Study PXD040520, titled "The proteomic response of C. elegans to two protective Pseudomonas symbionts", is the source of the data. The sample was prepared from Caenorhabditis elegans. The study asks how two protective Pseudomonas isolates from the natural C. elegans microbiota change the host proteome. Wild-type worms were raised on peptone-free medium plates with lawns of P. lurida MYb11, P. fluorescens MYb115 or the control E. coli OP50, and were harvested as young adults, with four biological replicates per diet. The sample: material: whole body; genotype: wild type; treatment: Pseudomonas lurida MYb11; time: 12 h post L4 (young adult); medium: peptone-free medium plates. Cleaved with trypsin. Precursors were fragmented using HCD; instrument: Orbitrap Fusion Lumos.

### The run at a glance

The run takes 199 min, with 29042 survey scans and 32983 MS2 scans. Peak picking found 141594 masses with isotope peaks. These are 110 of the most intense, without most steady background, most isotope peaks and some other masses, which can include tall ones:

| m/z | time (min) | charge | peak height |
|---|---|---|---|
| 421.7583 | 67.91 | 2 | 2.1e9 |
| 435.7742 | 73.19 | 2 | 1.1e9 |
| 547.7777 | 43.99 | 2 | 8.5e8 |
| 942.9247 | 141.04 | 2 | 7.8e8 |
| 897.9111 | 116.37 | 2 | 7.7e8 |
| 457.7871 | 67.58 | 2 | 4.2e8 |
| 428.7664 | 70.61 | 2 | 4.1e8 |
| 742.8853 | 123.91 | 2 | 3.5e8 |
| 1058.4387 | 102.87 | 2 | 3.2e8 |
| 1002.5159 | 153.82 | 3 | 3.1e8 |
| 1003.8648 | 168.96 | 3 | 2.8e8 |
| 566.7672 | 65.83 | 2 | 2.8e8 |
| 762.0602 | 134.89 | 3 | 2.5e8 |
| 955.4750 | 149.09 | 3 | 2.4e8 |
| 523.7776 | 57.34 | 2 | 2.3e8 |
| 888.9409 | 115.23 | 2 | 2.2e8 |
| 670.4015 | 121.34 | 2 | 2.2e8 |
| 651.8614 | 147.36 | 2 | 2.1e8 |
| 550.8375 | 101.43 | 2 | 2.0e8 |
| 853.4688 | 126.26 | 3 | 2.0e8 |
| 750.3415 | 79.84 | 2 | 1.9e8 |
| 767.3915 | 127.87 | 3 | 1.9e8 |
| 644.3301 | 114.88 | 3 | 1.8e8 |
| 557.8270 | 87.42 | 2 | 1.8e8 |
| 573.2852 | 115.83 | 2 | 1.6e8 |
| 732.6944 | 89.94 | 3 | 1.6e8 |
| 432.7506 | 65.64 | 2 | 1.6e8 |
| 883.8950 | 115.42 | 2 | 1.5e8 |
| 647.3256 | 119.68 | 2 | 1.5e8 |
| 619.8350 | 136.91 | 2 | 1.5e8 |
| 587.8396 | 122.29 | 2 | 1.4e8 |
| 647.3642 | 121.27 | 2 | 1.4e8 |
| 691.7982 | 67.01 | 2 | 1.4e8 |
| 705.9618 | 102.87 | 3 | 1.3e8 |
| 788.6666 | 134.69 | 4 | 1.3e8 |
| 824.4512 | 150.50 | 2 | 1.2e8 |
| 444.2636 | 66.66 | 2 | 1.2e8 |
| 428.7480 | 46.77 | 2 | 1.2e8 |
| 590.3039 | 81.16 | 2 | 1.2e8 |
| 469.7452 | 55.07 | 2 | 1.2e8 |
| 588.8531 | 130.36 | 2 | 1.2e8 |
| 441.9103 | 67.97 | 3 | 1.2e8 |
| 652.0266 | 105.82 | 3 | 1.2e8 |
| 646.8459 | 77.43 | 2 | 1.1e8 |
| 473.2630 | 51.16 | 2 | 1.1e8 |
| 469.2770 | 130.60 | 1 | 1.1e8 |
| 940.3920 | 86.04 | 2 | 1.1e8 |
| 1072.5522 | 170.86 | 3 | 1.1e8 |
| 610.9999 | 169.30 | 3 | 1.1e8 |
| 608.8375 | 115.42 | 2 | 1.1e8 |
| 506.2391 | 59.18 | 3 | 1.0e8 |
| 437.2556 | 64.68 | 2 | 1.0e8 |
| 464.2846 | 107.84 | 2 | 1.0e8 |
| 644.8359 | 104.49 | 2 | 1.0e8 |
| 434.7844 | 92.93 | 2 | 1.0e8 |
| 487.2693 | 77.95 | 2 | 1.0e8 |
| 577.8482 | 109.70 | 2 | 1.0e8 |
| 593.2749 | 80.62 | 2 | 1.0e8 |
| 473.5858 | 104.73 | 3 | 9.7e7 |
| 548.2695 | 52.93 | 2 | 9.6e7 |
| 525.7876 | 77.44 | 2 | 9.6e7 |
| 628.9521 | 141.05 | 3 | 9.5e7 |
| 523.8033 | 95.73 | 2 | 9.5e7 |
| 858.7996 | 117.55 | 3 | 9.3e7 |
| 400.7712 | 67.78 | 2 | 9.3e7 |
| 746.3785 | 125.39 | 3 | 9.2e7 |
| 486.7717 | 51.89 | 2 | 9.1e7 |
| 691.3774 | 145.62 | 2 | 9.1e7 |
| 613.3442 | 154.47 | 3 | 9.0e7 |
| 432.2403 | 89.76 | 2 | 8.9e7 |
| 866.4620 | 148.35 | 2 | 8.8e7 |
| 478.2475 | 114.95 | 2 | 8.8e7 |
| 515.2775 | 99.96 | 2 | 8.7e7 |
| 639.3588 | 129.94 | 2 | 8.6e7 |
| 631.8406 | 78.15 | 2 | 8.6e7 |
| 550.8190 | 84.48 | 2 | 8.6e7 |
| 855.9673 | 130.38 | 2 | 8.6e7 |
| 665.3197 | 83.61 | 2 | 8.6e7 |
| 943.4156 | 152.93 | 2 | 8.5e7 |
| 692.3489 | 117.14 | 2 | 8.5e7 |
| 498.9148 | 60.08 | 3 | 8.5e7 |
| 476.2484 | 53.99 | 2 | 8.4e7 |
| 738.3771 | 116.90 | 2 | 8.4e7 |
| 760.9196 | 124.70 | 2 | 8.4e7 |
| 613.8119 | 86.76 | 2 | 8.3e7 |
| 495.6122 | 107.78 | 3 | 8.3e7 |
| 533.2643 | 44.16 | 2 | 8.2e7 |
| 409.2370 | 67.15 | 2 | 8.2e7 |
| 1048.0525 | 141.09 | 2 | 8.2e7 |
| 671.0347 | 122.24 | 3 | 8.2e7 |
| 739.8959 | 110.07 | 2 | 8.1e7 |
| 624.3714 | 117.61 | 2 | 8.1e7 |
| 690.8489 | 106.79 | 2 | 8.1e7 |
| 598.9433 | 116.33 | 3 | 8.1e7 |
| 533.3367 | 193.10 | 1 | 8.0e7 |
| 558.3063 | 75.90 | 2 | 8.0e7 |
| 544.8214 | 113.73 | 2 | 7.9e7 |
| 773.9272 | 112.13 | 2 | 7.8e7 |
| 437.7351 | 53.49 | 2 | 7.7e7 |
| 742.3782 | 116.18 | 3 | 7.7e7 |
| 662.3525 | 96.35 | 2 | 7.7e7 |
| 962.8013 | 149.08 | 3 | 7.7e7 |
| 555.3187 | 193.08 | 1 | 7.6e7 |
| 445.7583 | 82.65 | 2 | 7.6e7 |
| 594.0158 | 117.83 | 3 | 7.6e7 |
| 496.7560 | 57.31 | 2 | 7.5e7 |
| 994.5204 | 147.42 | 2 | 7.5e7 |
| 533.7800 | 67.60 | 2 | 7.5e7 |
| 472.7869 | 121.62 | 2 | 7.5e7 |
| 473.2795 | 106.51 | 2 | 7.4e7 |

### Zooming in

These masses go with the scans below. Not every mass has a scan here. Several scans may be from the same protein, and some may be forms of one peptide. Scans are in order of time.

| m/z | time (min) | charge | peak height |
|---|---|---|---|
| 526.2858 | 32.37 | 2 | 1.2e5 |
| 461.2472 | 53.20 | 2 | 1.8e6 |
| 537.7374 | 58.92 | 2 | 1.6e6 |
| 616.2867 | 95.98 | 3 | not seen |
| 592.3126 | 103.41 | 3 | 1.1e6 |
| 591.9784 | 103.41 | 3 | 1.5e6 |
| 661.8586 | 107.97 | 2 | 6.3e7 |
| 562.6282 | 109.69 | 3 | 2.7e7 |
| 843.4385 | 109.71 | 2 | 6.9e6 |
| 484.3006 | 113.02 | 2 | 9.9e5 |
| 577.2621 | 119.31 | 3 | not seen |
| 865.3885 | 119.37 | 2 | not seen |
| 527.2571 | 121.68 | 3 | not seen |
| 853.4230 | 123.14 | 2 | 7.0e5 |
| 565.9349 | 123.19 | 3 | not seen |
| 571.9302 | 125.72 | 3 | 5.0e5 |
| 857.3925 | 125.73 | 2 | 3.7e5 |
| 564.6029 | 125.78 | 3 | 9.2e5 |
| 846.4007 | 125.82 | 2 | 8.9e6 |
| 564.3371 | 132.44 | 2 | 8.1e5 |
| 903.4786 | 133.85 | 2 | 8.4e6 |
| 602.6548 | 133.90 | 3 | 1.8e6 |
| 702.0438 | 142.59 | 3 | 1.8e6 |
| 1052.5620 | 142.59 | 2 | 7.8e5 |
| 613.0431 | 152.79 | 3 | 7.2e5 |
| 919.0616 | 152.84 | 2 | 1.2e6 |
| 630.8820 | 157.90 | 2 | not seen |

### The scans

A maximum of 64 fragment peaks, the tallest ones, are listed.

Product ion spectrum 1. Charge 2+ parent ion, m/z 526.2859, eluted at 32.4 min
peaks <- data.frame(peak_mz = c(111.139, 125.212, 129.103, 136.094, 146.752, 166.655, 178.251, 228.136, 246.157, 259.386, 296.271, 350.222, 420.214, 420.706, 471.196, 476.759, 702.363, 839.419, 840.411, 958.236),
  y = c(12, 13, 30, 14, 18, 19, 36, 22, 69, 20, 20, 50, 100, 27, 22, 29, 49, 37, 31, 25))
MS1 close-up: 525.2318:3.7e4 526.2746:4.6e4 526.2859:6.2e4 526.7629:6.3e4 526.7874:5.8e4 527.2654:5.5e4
Interpreted peaks:
mz,ion
246.16,y(2)+
702.36,y(6)+
839.42,y(7)+
420.21,y(7)++
476.76,y(8)++
350.22,b(3)+
228.14,int VQ
Candidate sequences:
1. VLHVQNDAR [0.99]
From: Dynein light intermediate chain (dli-1, G5ED34)

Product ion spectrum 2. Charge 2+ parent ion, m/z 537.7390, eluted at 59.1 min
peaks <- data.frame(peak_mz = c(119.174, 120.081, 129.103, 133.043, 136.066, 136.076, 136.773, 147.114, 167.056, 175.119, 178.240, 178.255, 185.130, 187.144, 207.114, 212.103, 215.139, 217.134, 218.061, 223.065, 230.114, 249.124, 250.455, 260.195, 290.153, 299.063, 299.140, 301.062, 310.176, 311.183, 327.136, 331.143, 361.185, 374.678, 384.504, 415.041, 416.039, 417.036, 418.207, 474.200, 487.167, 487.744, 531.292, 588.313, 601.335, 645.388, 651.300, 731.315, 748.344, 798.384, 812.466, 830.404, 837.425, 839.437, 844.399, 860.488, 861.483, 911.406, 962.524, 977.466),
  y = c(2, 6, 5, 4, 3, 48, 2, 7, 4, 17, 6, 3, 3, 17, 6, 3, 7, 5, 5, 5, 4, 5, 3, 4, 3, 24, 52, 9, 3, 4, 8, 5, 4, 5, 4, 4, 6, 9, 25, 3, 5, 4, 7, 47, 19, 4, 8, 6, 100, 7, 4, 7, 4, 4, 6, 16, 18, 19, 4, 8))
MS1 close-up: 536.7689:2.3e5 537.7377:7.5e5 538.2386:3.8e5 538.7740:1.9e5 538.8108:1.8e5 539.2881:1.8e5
Interpreted peaks:
mz,ion
175.12,y(1)+
361.19,y(3)+
418.21,y(4)+
531.29,y(5)+
588.31,y(6)+
748.34,y(7)+
374.68,y(7)++
911.41,y(8)+
327.14,b(2)+
487.17,b(3)+
731.32,y(7)-NH3+
299.14,a(2)+
218.06,int C(cam)G
331.14,int C(cam)GI
133.04,immonium C(cam)
136.08,immonium Y
Candidate sequences:
1. YYC(cam)GIGADR [0.99]
From: glutamine synthetase (gln-6, O02225)

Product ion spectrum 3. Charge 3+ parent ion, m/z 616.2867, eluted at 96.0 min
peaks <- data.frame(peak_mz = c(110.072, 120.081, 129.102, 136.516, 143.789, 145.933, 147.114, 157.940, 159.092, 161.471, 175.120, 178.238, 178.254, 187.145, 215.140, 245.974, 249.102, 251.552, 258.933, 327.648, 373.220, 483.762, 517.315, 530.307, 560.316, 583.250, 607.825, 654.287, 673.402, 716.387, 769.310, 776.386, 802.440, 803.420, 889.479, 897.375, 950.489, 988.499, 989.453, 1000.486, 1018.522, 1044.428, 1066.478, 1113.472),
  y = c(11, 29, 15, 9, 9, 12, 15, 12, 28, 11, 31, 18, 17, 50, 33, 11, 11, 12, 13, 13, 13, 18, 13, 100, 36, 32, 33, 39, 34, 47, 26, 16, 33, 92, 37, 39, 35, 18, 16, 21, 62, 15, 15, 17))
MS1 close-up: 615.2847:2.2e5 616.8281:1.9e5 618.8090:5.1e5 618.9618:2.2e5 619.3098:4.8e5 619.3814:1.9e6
Interpreted peaks:
mz,ion
175.12,y(1)+
530.31,y(5)+
716.39,y(6)+
803.42,y(7)+
950.49,y(8)+
583.25,b(5)+
654.29,b(6)+
327.65,b(6)++
769.31,b(7)+
897.38,b(8)+
249.10,b(2)-H2O+
1113.47,b(10)-H2O+
110.07,immonium H
120.08,immonium F
159.09,immonium W
Candidate sequences:
1. HETSQADQFSWGIANR [0.99]
From: glutamine synthetase (gln-6, O02225)

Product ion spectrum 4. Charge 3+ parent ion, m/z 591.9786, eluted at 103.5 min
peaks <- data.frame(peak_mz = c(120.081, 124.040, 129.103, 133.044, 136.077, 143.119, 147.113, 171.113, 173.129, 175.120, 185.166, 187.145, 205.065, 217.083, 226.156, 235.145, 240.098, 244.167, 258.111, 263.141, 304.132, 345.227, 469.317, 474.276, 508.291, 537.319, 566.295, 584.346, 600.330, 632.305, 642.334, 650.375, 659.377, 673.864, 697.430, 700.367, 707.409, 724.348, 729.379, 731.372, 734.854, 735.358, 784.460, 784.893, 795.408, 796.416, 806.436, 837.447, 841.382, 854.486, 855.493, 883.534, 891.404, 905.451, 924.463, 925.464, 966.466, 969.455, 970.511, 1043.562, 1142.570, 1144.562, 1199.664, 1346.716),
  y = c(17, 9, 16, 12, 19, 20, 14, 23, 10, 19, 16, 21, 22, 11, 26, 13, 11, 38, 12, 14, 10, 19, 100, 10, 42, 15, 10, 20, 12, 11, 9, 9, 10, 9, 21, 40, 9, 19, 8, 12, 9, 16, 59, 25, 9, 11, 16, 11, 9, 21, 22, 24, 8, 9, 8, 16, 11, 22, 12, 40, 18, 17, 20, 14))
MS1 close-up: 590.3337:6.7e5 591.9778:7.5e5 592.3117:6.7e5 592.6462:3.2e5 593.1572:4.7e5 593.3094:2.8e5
Interpreted peaks:
mz,ion
147.11,y(1)+
244.17,y(2)+
469.32,y(4)+
584.35,y(5)+
697.43,y(6)+
784.46,y(7)+
883.53,y(8)+
1043.56,y(9)+
1199.66,y(11)+
600.33,y(11)++
1346.72,y(12)+
673.86,y(12)++
171.11,b(2)+
632.31,b(6)+
731.37,b(7)+
891.40,b(8)+
129.10,y(1)-H2O+
226.16,y(2)-H2O+
729.38,y(13)-NH3++
143.12,a(2)+
240.10,int EQ-H2O
258.11,int EQ
120.08,immonium F
133.04,immonium C(cam)
Candidate sequences:
1. VAEQFGVC(cam)VSLDPKPK [0.99]
From: a variant or close relative of glutamine synthetase (gln-6, O02225)

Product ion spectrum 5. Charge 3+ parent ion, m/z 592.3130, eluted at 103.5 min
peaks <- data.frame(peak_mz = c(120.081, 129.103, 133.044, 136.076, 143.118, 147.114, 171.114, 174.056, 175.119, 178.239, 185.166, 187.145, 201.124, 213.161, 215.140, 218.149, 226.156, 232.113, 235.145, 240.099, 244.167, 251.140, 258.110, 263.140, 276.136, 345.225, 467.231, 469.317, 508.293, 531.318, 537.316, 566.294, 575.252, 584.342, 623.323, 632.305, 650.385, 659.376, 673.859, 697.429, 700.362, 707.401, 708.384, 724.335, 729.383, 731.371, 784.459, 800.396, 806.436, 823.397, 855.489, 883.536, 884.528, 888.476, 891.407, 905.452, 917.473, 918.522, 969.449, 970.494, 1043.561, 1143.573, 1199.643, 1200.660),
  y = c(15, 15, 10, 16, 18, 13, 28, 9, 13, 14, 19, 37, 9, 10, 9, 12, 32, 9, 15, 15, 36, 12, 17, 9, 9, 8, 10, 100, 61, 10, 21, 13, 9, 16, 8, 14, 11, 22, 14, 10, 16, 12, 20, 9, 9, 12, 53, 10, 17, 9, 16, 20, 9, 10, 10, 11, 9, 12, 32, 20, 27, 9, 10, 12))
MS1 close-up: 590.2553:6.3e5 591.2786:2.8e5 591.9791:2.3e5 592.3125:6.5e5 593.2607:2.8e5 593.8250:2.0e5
Interpreted peaks:
mz,ion
147.11,y(1)+
244.17,y(2)+
469.32,y(4)+
584.34,y(5)+
697.43,y(6)+
784.46,y(7)+
883.54,y(8)+
1043.56,y(9)+
1199.64,y(11)+
673.86,y(12)++
171.11,b(2)+
632.31,b(6)+
731.37,b(7)+
891.41,b(8)+
129.10,y(1)-H2O+
226.16,y(2)-H2O+
729.38,y(13)-NH3++
143.12,a(2)+
120.08,immonium F
133.04,immonium C(cam)
Candidate sequences:
1. VAEQFGVC(cam)VSLDPKPK via the M+1 peak [0.99]
From: a variant or close relative of glutamine synthetase (gln-6, O02225)

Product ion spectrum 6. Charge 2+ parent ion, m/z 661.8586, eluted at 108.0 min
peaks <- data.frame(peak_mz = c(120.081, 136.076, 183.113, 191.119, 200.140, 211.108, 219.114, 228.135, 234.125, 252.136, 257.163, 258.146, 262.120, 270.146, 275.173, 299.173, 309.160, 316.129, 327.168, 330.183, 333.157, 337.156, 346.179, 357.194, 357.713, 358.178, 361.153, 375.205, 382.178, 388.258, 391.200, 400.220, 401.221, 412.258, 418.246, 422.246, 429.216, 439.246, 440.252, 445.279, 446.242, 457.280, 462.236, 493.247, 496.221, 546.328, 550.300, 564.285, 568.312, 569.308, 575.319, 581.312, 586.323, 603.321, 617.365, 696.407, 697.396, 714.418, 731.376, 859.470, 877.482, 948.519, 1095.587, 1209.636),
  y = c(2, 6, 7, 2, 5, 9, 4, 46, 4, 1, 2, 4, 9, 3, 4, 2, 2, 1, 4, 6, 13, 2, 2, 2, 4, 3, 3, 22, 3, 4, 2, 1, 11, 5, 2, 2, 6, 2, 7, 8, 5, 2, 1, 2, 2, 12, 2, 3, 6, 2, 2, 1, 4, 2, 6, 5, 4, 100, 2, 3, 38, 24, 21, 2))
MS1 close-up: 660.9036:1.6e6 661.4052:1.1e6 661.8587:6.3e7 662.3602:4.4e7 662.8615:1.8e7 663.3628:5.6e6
Interpreted peaks:
mz,ion
275.17,y(2)+
388.26,y(3)+
445.28,y(4)+
546.33,y(5)+
617.37,y(6)+
714.42,y(7)+
357.71,y(7)++
877.48,y(8)+
439.25,y(8)++
948.52,y(9)+
1095.59,y(10)+
1209.64,y(11)+
228.14,b(2)+
375.21,b(3)+
446.24,b(4)+
257.16,y(2)-H2O+
258.15,y(2)-NH3+
696.41,y(7)-H2O+
697.40,y(7)-NH3+
859.47,y(8)-H2O+
211.11,b(2)-NH3+
357.19,b(3)-H2O+
358.18,b(3)-NH3+
429.22,b(4)-NH3+
200.14,a(2)+
418.25,a(4)+
191.12,int FA-CO
219.11,int FA
234.13,int NF-CO
252.14,int PAT-H2O
262.12,int NF
270.15,int PAT
299.17,int GLQ
327.17,int PATG
333.16,int NFA
382.18,int FAY
400.22,int TGLQ
440.25,int PATGL
496.22,int NFAY
568.31,int PATGLQ
120.08,immonium F
136.08,immonium Y
Candidate sequences:
1. LNFAYPATGLQK [0.99]
From: Small ribosomal subunit protein eS6 (rps-6, Q9NEN6)

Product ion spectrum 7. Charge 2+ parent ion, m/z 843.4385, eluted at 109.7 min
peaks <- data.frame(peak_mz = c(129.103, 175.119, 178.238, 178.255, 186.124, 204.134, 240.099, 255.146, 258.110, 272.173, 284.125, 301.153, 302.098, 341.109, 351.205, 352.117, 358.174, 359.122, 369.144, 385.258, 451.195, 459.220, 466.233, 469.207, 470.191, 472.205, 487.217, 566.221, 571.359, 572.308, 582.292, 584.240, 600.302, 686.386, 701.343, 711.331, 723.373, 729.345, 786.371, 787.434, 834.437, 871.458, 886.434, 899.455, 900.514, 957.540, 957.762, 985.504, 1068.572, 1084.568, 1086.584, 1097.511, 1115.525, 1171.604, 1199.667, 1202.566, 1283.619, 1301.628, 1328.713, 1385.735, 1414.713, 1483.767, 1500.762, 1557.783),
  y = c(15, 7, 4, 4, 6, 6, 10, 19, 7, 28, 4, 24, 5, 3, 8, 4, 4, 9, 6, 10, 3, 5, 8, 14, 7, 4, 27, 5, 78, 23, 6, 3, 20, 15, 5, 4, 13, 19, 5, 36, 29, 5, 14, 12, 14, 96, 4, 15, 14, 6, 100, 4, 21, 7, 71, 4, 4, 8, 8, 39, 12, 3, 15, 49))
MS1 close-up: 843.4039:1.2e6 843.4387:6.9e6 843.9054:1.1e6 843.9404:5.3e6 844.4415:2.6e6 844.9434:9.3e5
Interpreted peaks:
mz,ion
175.12,y(1)+
272.17,y(2)+
385.26,y(3)+
571.36,y(5)+
686.39,y(6)+
787.43,y(7)+
900.51,y(8)+
957.54,y(9)+
1086.58,y(10)+
1199.67,y(11)+
1328.71,y(12)+
1385.74,y(13)+
1500.76,y(14)+
1557.78,y(15)+
186.12,b(2)+
301.15,b(3)+
358.17,b(4)+
487.22,b(5)+
600.30,b(6)+
729.35,b(7)+
786.37,b(8)+
899.46,b(9)+
1115.53,b(11)+
1202.57,b(12)+
1301.63,b(13)+
1414.71,b(14)+
255.15,y(2)-NH3+
1068.57,y(10)-H2O+
284.13,b(3)-NH3+
469.21,b(5)-H2O+
470.19,b(5)-NH3+
582.29,b(6)-H2O+
711.33,b(7)-H2O+
1097.51,b(11)-H2O+
1283.62,b(13)-H2O+
459.22,a(5)+
572.31,a(6)+
871.46,a(9)+
834.44,prec-H2O++
302.10,int DGE
359.12,int GDGE
Candidate sequences:
1. KGDGEIEGLTDSVLPR [0.99]
From: Small ribosomal subunit protein eS6 (rps-6, Q9NEN6)

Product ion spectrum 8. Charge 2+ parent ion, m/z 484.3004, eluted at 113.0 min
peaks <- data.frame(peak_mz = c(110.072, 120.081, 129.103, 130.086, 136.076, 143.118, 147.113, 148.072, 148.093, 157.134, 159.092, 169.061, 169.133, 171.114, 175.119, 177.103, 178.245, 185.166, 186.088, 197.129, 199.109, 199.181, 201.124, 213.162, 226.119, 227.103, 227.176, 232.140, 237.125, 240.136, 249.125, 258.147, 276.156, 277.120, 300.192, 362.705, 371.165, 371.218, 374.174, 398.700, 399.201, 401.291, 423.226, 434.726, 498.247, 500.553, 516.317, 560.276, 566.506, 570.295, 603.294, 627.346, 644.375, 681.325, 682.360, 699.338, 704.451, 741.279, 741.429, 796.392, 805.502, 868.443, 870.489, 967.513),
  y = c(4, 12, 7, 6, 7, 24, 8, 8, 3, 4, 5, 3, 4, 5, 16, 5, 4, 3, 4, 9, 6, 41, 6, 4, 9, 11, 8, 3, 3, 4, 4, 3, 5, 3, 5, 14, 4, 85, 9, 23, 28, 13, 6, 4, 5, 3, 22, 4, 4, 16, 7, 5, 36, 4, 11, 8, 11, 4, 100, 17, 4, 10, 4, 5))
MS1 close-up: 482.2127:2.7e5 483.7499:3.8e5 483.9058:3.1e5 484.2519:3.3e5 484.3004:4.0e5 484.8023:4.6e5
Interpreted peaks:
mz,ion
175.12,y(1)+
401.29,y(3)+
516.32,y(4)+
644.38,y(5)+
741.43,y(6)+
371.22,y(6)++
227.18,b(2)+
627.35,y(5)-NH3+
362.71,y(6)-NH3++
199.18,a(2)+
226.12,int PQ
Candidate sequences:
1. LIPQDLLR [0.98]
From: DNA replication licensing factor MCM2 (mcm-2, Q9XXI9)
Likely co-fragmented peptide: GLPEFFEK, 2+, precursor 483.75. Ions: y(1)+ 147.11, b(2)+ 171.11, y(2)+ 276.16, y(3)+ 423.23, y(4)+ 570.30, y(5)+ 699.34, y(6)+ 796.39

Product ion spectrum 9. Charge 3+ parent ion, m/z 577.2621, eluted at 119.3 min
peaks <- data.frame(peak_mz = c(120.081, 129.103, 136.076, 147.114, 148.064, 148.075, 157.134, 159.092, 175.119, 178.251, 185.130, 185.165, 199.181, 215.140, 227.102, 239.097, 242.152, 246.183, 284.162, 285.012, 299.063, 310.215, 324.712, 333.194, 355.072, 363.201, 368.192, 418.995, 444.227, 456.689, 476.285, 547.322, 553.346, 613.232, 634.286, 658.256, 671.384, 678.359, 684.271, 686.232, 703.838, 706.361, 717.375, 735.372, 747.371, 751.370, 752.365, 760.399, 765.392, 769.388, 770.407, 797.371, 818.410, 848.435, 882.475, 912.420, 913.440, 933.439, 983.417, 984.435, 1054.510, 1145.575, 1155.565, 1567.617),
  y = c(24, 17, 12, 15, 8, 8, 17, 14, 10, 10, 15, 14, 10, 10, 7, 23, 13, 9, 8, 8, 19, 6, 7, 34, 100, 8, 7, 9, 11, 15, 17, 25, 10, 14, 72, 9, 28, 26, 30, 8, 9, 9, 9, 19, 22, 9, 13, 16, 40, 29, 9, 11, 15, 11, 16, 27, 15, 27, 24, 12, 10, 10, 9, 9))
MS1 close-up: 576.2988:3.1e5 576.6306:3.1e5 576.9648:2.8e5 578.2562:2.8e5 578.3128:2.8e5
Interpreted peaks:
mz,ion
147.11,y(1)+
333.19,y(2)+
634.29,y(5)+
747.37,y(6)+
818.41,y(7)+
933.44,y(8)+
613.23,b(5)+
684.27,b(6)+
983.42,b(9)+
129.10,y(1)-H2O+
444.23,y(3)-H2O+
242.15,int ALG
159.09,immonium W
Candidate sequences:
1. M(ox)SQEVAIDALGDEWK with a sodium ion in place of a proton (+21.982 Da); the site is not settled [0.90]
From: Small ribosomal subunit protein eS6 (rps-6, Q9NEN6)

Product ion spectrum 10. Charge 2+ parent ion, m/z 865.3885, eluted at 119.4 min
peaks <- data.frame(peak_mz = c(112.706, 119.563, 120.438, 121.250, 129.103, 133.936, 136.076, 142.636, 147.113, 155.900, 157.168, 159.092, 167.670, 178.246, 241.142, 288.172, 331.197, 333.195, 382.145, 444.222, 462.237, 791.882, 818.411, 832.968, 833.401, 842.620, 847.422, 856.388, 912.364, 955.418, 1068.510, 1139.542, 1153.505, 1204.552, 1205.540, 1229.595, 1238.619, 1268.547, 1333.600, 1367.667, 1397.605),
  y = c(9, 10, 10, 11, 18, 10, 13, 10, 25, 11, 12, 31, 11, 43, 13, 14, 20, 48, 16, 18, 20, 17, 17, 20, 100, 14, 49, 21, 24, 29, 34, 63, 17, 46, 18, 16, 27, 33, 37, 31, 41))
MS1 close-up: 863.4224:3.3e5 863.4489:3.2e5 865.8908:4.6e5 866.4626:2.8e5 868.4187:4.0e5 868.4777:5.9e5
The same neutral mass as scan 9, in a different charge state and at about the same time. A modification may sit on another residue here, which would move the fragments between the two sites. The peaks in common include scan 9's y(1)+, y(2)+ and y(7)+.
Interpreted peaks:
mz,ion
147.11,y(1)+
333.20,y(2)+
462.24,y(3)+
818.41,y(7)+
955.42,y(8)+
1068.51,y(9)+
1139.54,y(10)+
1238.62,y(11)+
1367.67,y(12)+
791.88,y(14)++
912.36,b(8)+
1153.51,b(11)+
1268.55,b(12)+
1397.61,b(13)+
129.10,y(1)-H2O+
444.22,y(3)-H2O+
1204.55,b(12)-CH4SO+
1333.60,b(13)-CH4SO+
833.40,prec-CH4SO++
856.39,prec-H2O++
159.09,immonium W
Candidate sequences:
1. M(ox)SQEVAIDALGDEWK plus a sodium ion in place of a proton (+21.982 Da), site not determined [0.90]
From: Small ribosomal subunit protein eS6 (rps-6, Q9NEN6)

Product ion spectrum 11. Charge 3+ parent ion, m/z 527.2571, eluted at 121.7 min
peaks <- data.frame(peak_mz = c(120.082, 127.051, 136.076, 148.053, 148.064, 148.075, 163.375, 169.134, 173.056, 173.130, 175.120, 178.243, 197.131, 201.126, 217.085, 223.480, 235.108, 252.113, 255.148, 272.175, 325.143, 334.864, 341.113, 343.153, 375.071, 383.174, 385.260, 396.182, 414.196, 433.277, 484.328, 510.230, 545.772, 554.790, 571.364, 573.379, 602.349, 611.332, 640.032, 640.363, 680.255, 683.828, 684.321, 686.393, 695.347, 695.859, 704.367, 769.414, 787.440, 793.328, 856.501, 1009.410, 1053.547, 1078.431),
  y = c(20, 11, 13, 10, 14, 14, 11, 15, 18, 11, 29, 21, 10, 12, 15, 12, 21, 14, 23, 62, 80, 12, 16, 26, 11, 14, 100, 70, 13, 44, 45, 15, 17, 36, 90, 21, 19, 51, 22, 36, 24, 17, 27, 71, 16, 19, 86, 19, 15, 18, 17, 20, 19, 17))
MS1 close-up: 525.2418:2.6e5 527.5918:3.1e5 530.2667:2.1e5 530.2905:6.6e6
Compared with scan 7, this peptide measures about 106.11 Da lighter. Shared peaks include that scan's y(1)+, y(2)+, y(3)+, y(5)+, y(6)+ and y(7)+. Moved by the same mass: scan 7's b(8)+ to 680.26 (b(7)+ here), b(9)+ to 793.33 (b(8)+ here), b(11)+ to 1009.41 (b(10)+ here).
Interpreted peaks:
mz,ion
175.12,y(1)+
272.18,y(2)+
385.26,y(3)+
484.33,y(4)+
571.36,y(5)+
686.39,y(6)+
787.44,y(7)+
554.79,y(10)++
611.33,y(11)++
704.37,y(13)++
173.06,b(2)+
680.26,b(7)+
793.33,b(8)+
1009.41,b(10)+
255.15,y(2)-NH3+
695.86,y(13)-NH3++
341.11,b(4)-H2O+
1078.43,b(11)-H2O+
217.09,int TD
Candidate sequences:
1. GDGEIEGLTDSVLPR with a sodium ion in place of a proton (+21.982 Da); the site is not settled [0.90]
From: Small ribosomal subunit protein eS6 (rps-6, Q9NEN6)

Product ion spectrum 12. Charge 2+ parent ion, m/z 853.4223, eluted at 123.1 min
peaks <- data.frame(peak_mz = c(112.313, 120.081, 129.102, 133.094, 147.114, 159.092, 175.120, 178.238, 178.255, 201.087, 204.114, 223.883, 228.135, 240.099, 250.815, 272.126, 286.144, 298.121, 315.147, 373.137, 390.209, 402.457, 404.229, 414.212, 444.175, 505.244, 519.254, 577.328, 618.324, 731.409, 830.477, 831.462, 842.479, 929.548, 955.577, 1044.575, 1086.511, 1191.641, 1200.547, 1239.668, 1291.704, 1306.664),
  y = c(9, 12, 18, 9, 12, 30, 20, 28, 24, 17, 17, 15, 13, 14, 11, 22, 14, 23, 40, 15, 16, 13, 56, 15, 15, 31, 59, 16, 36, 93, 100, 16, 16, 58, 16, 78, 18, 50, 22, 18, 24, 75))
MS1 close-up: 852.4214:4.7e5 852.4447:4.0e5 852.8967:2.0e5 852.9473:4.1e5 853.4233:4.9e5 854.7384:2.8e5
Interpreted peaks:
mz,ion
175.12,y(1)+
404.23,y(4)+
519.25,y(5)+
618.32,y(6)+
731.41,y(7)+
830.48,y(8)+
929.55,y(9)+
1044.58,y(10)+
1191.64,y(11)+
1306.66,y(12)+
272.13,b(3)+
201.09,int AE
373.14,int EQD
444.18,int AEQD
120.08,immonium F
Candidate sequences:
1. AAEQDFDVVLVDTAGR [0.99]
From: SRP54-type proteins GTP-binding domain-containing protein (CELE_F38A1.8, G4RYA5)

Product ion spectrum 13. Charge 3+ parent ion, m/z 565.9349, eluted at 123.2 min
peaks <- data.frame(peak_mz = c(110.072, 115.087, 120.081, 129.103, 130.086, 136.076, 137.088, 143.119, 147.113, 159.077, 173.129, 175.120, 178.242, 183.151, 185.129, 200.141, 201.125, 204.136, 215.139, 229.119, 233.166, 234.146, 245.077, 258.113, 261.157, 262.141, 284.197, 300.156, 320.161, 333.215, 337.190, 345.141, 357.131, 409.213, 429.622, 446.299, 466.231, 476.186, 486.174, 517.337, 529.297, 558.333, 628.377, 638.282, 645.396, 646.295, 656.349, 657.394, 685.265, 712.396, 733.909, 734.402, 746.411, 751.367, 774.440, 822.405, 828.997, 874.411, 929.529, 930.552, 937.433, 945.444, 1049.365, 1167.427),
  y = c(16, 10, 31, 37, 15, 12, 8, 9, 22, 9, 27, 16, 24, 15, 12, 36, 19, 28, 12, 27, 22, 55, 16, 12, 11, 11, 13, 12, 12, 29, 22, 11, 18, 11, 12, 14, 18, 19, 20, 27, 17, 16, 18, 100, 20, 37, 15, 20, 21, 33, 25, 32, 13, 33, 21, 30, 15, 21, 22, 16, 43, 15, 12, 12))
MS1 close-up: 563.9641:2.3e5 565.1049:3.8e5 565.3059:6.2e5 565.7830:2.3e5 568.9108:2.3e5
Interpreted peaks:
mz,ion
147.11,y(1)+
337.19,y(2)+
466.23,y(3)+
638.28,y(5)+
751.37,y(6)+
822.41,y(7)+
937.43,y(8)+
476.19,b(4)+
646.30,b(6)+
874.41,b(8)+
945.44,b(9)+
129.10,y(1)-H2O+
130.09,y(1)-NH3+
320.16,y(2)-NH3+
284.20,int VAI
300.16,int EVA
345.14,int SQE
Candidate sequences:
1. MSQEVAIDALGDEW(kyn)K [0.90]
From: Small ribosomal subunit protein eS6 (rps-6, Q9NEN6)

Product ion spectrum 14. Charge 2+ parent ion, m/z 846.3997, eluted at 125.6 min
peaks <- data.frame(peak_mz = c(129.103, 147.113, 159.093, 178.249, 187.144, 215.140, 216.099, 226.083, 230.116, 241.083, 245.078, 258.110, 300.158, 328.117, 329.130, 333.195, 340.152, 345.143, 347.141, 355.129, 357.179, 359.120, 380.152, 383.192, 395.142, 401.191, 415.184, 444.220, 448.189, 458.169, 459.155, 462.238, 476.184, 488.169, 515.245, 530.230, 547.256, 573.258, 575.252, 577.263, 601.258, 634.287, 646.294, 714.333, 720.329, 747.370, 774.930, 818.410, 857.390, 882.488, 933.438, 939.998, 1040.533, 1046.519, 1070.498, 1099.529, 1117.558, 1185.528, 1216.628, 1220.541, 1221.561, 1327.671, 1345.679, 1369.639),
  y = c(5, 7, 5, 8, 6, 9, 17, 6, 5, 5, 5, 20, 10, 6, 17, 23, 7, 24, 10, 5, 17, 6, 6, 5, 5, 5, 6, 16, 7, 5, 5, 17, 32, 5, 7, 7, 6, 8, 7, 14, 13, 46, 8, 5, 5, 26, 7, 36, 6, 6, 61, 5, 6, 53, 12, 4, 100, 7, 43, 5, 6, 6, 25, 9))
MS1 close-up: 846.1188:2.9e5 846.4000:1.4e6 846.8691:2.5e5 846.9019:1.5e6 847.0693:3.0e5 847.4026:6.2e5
Against scan 13, this peptide measures about 4.00 Da lighter. The peaks in common include that scan's b(4)+, b(6)+ and y(1)+. Shifted by that mass: scan 13's y(2)+ to 333.20, y(3)+ to 462.24, y(5)+ to 634.29, y(6)+ to 747.37, y(7)+ to 818.41.
Interpreted peaks:
mz,ion
147.11,y(1)+
333.20,y(2)+
462.24,y(3)+
577.26,y(4)+
634.29,y(5)+
747.37,y(6)+
818.41,y(7)+
933.44,y(8)+
1046.52,y(9)+
1117.56,y(10)+
1216.63,y(11)+
1345.68,y(12)+
347.14,b(3)+
476.18,b(4)+
575.25,b(5)+
646.29,b(6)+
129.10,y(1)-H2O+
401.19,y(7)-NH3++
1327.67,y(12)-H2O+
329.13,b(3)-H2O+
458.17,b(4)-H2O+
459.16,b(4)-NH3+
448.19,a(4)+
547.26,a(5)+
216.10,int SQ
230.12,int QE-CO
245.08,int DE
258.11,int QE
300.16,int EVA
345.14,int SQE
357.18,int QEV
415.18,int LGDE
159.09,immonium W
Candidate sequences:
1. MSQEVAIDALGDEWK [0.99]
From: Small ribosomal subunit protein eS6 (rps-6, Q9NEN6)

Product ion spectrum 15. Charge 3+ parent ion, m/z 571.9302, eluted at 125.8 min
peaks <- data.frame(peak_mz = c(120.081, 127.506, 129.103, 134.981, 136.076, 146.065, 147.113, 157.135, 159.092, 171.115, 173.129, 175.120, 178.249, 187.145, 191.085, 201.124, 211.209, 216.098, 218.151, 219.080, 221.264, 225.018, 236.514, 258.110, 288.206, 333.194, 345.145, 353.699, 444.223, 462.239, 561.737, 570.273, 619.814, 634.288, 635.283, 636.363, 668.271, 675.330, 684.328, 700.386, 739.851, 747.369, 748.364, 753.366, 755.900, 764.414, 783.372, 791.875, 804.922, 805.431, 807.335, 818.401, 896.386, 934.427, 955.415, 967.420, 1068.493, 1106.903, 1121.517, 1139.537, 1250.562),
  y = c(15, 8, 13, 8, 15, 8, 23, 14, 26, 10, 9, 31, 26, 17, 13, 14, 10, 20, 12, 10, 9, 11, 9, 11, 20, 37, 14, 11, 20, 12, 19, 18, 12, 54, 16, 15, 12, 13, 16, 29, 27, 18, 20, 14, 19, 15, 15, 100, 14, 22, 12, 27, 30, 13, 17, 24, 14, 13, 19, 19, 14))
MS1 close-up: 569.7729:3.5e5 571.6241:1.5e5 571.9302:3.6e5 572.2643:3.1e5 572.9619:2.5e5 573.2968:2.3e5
Compared with scan 10, the neutral mass is about 15.99 Da lighter. Recurring here: scan 10's y(1)+, y(2)+, y(3)+, y(7)+, y(8)+, y(9)+, y(10)+ and y(14)++. Moved by the same mass: scan 10's b(8)+ to 896.39.
Interpreted peaks:
mz,ion
147.11,y(1)+
333.19,y(2)+
462.24,y(3)+
634.29,y(5)+
747.37,y(6)+
818.40,y(7)+
955.42,y(8)+
1068.49,y(9)+
1139.54,y(10)+
570.27,y(10)++
619.81,y(11)++
684.33,y(12)++
748.36,y(13)++
791.88,y(14)++
219.08,b(2)+
896.39,b(8)+
967.42,b(9)+
129.10,y(1)-H2O+
444.22,y(3)-H2O+
1121.52,y(10)-H2O+
675.33,y(12)-H2O++
739.85,y(13)-NH3++
783.37,y(14)-NH3++
191.09,a(2)+
171.12,int VA
216.10,int SQ
258.11,int QE
345.15,int SQE
159.09,immonium W
Candidate sequences:
1. MSQEVAIDALGDEWK with a sodium ion in place of a proton (+21.982 Da); the site is not settled [0.90]
From: Small ribosomal subunit protein eS6 (rps-6, Q9NEN6)

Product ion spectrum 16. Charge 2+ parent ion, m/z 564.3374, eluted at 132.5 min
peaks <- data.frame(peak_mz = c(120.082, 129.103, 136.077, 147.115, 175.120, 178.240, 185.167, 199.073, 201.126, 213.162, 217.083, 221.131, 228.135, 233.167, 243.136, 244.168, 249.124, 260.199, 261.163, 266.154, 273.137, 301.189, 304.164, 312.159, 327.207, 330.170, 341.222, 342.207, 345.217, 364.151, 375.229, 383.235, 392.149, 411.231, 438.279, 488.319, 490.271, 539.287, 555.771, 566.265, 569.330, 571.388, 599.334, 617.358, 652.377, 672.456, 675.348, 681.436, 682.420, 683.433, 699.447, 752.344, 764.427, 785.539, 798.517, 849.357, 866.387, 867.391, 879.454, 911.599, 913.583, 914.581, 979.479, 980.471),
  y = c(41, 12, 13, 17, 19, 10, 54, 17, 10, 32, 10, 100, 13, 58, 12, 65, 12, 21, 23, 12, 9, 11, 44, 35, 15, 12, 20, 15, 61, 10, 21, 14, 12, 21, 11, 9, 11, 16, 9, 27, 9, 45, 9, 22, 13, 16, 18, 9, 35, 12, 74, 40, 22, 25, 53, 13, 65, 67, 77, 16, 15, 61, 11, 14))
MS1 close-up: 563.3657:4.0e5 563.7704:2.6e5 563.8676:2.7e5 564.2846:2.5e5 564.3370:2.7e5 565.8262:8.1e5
Interpreted peaks:
mz,ion
147.12,y(1)+
244.17,y(2)+
345.22,y(3)+
571.39,y(5)+
699.45,y(6)+
798.52,y(7)+
911.60,y(8)+
217.08,b(2)+
330.17,b(3)+
129.10,y(1)-H2O+
327.21,y(3)-H2O+
681.44,y(6)-H2O+
682.42,y(6)-NH3+
341.22,y(6)-H2O++
199.07,b(2)-H2O+
312.16,b(3)-H2O+
411.23,b(4)-H2O+
539.29,b(5)-H2O+
652.38,b(6)-H2O+
Candidate sequences:
1. ESLVQLLTPK [0.99]
From: SRP54-type proteins GTP-binding domain-containing protein (CELE_F38A1.8, G4RYA5)
Likely co-fragmented peptide: FLNWFDER, 2+, precursor 563.77. Ions: y(1)+ 175.12, b(2)+ 261.16, y(2)+ 304.16, y(4)+ 566.27, y(5)+ 752.34, y(6)+ 866.39, y(7)+ 979.48

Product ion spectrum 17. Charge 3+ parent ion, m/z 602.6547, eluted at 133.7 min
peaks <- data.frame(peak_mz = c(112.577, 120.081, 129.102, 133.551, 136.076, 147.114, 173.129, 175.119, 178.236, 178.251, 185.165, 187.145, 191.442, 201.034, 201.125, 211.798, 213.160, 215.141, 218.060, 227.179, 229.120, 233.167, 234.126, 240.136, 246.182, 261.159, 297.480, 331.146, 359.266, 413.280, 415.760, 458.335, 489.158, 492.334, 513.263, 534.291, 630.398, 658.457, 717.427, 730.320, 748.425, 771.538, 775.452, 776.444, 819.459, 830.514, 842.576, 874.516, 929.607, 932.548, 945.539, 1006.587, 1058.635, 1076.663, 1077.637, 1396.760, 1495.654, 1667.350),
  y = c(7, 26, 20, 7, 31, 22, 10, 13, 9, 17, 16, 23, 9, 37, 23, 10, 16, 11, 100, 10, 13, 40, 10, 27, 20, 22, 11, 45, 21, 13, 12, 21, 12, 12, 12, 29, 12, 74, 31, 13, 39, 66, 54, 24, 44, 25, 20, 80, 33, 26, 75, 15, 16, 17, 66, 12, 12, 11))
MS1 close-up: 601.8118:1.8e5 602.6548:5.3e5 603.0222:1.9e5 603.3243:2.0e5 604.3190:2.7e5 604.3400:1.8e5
Interpreted peaks:
mz,ion
147.11,y(1)+
246.18,y(2)+
359.27,y(3)+
458.34,y(4)+
658.46,y(6)+
771.54,y(7)+
842.58,y(8)+
929.61,y(9)+
218.06,b(2)+
331.15,b(3)+
730.32,b(7)+
129.10,y(1)-H2O+
413.28,y(8)-NH3++
1058.64,y(10)-H2O+
Candidate sequences:
1. GC(cam)IVDANM(ox)SALSLVIVK [0.99]
From: Small ribosomal subunit protein eS6 (rps-6, Q9NEN6)
Likely co-fragmented peptide: FLDLSTQILR, 2+, precursor 603.35. Ions: y(1)+ 175.12, b(2)+ 261.16, y(5)+ 630.40, y(6)+ 717.43, y(7)+ 830.51, y(8)+ 945.54

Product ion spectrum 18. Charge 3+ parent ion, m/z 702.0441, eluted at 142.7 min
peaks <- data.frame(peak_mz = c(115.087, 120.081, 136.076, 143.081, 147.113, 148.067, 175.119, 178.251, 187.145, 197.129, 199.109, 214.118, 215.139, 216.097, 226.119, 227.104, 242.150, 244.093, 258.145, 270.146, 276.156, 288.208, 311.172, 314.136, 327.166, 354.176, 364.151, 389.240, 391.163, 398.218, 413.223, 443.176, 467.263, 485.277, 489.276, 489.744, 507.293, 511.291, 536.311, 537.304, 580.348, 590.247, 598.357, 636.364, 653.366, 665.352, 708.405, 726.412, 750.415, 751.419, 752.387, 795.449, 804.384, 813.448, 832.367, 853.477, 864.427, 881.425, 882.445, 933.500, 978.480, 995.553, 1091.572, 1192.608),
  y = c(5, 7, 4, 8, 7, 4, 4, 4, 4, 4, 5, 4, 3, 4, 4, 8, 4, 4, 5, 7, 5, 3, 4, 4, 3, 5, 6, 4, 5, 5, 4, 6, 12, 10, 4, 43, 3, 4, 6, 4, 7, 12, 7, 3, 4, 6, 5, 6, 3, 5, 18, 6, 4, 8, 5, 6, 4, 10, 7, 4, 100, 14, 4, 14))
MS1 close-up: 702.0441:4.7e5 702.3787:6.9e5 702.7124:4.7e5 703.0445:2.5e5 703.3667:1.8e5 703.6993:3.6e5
Interpreted peaks:
mz,ion
147.11,y(1)+
276.16,y(2)+
389.24,y(3)+
536.31,y(4)+
665.35,y(5)+
752.39,y(6)+
881.43,y(7)+
978.48,y(8)+
489.74,y(8)++
1091.57,y(9)+
1192.61,y(10)+
143.08,b(2)+
214.12,b(3)+
485.28,b(6)+
598.36,b(7)+
726.41,b(8)+
813.45,b(9)+
258.15,y(2)-H2O+
354.18,b(5)-H2O+
467.26,b(6)-H2O+
580.35,b(7)-H2O+
708.41,b(8)-H2O+
995.55,b(11)-H2O+
115.09,a(2)+
187.15,int TI-CO
197.13,int TI-H2O
199.11,int PE-CO
215.14,int TI
216.10,int QS
227.10,int PE
242.15,int LQ
314.14,int PES
364.15,int SEF
443.18,int PESE
590.25,int PESEF
120.08,immonium F
Candidate sequences:
1. AAAGTILQSVTIPESEFIEK [0.99]
From: DNA replication licensing factor MCM2 (mcm-2, Q9XXI9)

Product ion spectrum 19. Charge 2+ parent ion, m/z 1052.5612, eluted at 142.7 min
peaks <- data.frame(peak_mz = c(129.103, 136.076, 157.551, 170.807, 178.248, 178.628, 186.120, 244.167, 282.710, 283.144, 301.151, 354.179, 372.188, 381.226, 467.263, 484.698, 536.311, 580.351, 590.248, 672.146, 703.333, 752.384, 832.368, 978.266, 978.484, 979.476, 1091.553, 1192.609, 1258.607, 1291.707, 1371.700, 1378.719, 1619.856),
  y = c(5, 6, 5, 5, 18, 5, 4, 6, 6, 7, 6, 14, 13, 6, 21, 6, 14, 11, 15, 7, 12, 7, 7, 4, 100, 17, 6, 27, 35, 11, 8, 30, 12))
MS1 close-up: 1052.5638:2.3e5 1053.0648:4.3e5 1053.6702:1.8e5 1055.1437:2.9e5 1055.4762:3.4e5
The same neutral mass as scan 18, in a different charge state and at about the same time. Recurring here: that scan's y(4)+, y(6)+, y(8)+, y(9)+ and y(10)+.
Interpreted peaks:
mz,ion
536.31,y(4)+
752.38,y(6)+
978.48,y(8)+
1091.55,y(9)+
1192.61,y(10)+
1378.72,y(12)+
1619.86,y(14)+
372.19,b(5)+
129.10,y(1)-H2O+
354.18,b(5)-H2O+
467.26,b(6)-H2O+
580.35,b(7)-H2O+
186.12,a(3)+
301.15,int AAGT
590.25,int PESEF
703.33,int PESEFI
Candidate sequences:
1. AAAGTILQSVTIPESEFIEK [0.90]
From: DNA replication licensing factor MCM2 (mcm-2, Q9XXI9)

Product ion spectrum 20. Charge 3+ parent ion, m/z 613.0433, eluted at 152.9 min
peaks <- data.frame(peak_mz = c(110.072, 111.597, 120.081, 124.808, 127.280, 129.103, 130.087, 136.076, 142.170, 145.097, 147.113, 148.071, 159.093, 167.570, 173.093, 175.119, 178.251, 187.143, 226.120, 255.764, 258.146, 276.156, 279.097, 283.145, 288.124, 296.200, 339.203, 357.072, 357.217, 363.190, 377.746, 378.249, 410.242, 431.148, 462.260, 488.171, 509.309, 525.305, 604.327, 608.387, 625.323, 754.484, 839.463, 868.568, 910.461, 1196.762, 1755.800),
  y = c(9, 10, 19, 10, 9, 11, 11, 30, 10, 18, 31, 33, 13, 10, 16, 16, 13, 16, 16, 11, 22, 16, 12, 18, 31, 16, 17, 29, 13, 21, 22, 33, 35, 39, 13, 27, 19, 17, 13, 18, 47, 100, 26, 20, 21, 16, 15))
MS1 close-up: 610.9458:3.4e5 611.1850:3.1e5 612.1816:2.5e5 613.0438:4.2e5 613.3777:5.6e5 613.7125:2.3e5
Interpreted peaks:
mz,ion
147.11,y(1)+
754.48,y(7)+
377.75,y(7)++
173.09,b(2)+
129.10,y(1)-H2O+
130.09,y(1)-NH3+
410.24,b(5)-H2O+
839.46,b(10)-H2O+
145.10,a(2)+
258.15,int SGI
339.20,int LPQ
509.31,int PQLAV
Candidate sequences:
1. TAGVVTIASGILPQLAVVK [0.60]
From: DNA replication licensing factor MCM2 (mcm-2, Q9XXI9), if the peptide is right

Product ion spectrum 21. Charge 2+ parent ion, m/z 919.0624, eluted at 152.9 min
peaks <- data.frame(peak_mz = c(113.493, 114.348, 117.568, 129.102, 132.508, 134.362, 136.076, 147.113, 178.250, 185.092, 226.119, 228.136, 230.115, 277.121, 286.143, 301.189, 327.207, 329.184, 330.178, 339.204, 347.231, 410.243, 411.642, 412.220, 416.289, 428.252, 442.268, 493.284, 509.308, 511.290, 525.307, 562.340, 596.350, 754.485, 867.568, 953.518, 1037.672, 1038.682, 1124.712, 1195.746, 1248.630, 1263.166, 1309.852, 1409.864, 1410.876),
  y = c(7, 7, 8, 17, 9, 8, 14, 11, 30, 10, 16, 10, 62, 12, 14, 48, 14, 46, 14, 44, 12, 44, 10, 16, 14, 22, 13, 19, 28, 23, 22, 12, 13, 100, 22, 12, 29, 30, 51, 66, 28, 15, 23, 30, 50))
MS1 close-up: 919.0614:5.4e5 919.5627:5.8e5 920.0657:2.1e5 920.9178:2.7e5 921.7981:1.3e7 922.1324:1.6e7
Interpreted peaks:
mz,ion
147.11,y(1)+
416.29,y(4)+
754.49,y(7)+
867.57,y(8)+
1037.67,y(10)+
1124.71,y(11)+
1195.75,y(12)+
1409.86,y(14)+
230.12,b(3)+
329.18,b(4)+
428.25,b(5)+
129.10,y(1)-H2O+
410.24,b(5)-H2O+
511.29,b(6)-H2O+
301.19,a(4)+
226.12,int PQ
228.14,int AGV
327.21,int AGVV
339.20,int LPQ
509.31,int PQLAV
1038.68,y(10)+ isotope
1410.88,y(14)+ isotope
Candidate sequences:
1. TAGVVTIASGILPQLAVVK [0.99]
From: DNA replication licensing factor MCM2 (mcm-2, Q9XXI9)

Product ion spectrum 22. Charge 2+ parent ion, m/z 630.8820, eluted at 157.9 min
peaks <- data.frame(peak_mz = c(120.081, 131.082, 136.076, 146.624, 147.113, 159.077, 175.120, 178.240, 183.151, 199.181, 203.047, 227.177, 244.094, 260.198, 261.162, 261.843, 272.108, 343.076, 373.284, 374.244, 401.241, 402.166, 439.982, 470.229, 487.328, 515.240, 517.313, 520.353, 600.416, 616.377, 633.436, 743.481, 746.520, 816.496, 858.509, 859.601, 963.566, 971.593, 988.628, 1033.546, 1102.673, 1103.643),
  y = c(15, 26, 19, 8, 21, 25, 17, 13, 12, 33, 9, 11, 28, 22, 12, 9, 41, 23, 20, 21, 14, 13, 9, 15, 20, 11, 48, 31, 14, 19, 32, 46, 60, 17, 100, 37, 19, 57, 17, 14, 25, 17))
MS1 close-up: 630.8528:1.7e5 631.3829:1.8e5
Interpreted peaks:
mz,ion
147.11,y(1)+
260.20,y(2)+
373.28,y(3)+
520.35,y(4)+
633.44,y(5)+
746.52,y(6)+
859.60,y(7)+
988.63,y(8)+
1102.67,y(9)+
159.08,b(2)+
402.17,b(4)+
515.24,b(5)+
131.08,a(2)+
374.24,int LLF
487.33,int LLLF
120.08,immonium F
Candidate sequences:
1. SANELLLFILK [0.99]
From: DNA replication licensing factor MCM2 (mcm-2, Q9XXI9)
Likely co-fragmented peptide: ASMLDLLTAVAR, 2+, precursor 630.85. Ions: y(1)+ 175.12, y(5)+ 517.31, y(7)+ 743.48, y(8)+ 858.51, y(9)+ 971.59

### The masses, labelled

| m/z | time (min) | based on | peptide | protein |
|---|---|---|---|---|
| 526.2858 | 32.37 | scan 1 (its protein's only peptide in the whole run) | VLHVQNDAR | dli-1 (rests on one peptide) |
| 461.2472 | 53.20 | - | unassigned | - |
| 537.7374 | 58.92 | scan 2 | YYC(cam)GIGADR | gln-6 |
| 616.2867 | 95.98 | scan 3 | HETSQADQFSWGIANR | gln-6 |
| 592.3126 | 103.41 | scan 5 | VAEQFGVC(cam)VSLDPKPK via the M+1 peak | a variant or close relative of gln-6 |
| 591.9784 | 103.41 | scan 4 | VAEQFGVC(cam)VSLDPKPK | a variant or close relative of gln-6 |
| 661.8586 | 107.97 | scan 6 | LNFAYPATGLQK | rps-6 |
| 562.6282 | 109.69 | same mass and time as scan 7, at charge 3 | KGDGEIEGLTDSVLPR | rps-6 |
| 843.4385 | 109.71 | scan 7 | KGDGEIEGLTDSVLPR | rps-6 |
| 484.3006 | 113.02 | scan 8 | LIPQDLLR | mcm-2 |
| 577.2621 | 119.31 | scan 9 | M(ox)SQEVAIDALGDEWK, carrying a sodium ion in place of a proton (+21.982 Da) at an undetermined site | rps-6 |
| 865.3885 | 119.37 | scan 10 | M(ox)SQEVAIDALGDEWK + a sodium ion in place of a proton (+21.982 Da) (site open) | rps-6 |
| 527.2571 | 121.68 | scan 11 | GDGEIEGLTDSVLPR plus a sodium ion in place of a proton (+21.982 Da), site not determined | rps-6 |
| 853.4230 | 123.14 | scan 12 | AAEQDFDVVLVDTAGR | SRP54-type proteins GTP-binding domain-containing protein (G4RYA5) |
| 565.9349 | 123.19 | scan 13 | MSQEVAIDALGDEW(kyn)K | rps-6 |
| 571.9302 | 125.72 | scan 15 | MSQEVAIDALGDEWK with a sodium ion in place of a proton (+21.982 Da) (unlocalised) | rps-6 |
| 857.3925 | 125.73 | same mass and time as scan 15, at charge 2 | MSQEVAIDALGDEWK plus a sodium ion in place of a proton (+21.982 Da), site not determined | rps-6 |
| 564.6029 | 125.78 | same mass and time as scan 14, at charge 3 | MSQEVAIDALGDEWK | rps-6 |
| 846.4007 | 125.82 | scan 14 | MSQEVAIDALGDEWK | rps-6 |
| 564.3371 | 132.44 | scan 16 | ESLVQLLTPK | SRP54-type proteins GTP-binding domain-containing protein (G4RYA5) |
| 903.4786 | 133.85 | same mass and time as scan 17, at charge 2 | GC(cam)IVDANM(ox)SALSLVIVK | rps-6 |
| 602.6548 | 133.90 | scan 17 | GC(cam)IVDANM(ox)SALSLVIVK | rps-6 |
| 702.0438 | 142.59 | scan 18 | AAAGTILQSVTIPESEFIEK | mcm-2 |
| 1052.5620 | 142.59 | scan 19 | AAAGTILQSVTIPESEFIEK | mcm-2 |
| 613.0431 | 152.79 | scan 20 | TAGVVTIASGILPQLAVVK (uncertain) | mcm-2, if the peptide is right |
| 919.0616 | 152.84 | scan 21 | TAGVVTIASGILPQLAVVK | mcm-2 |
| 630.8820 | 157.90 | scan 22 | SANELLLFILK | mcm-2 |

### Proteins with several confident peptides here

- Scans 2, 3, 4 and 5: 3 peptides of glutamine synthetase (gln-6, O02225) or of its close relatives.
- Scans 6, 7, 9, 10, 11, 13, 14, 15 and 17: 5 peptides of Small ribosomal subunit protein eS6 (rps-6, Q9NEN6). These scans cover residues 3-14, 32-46 and 99-131 of its 246 residues.
- Scans 8, 18, 19, 21 and 22: 4 peptides of DNA replication licensing factor MCM2 (mcm-2, Q9XXI9). These scans cover residues 284-302, 688-695, 801-811 and 825-844 of its 881 residues. Scan 20 may belong here too.
- Scans 12 and 16: 2 peptides of SRP54-type proteins GTP-binding domain-containing protein (CELE_F38A1.8, G4RYA5). These scans cover residues 385-394 and 496-511 of its 625 residues.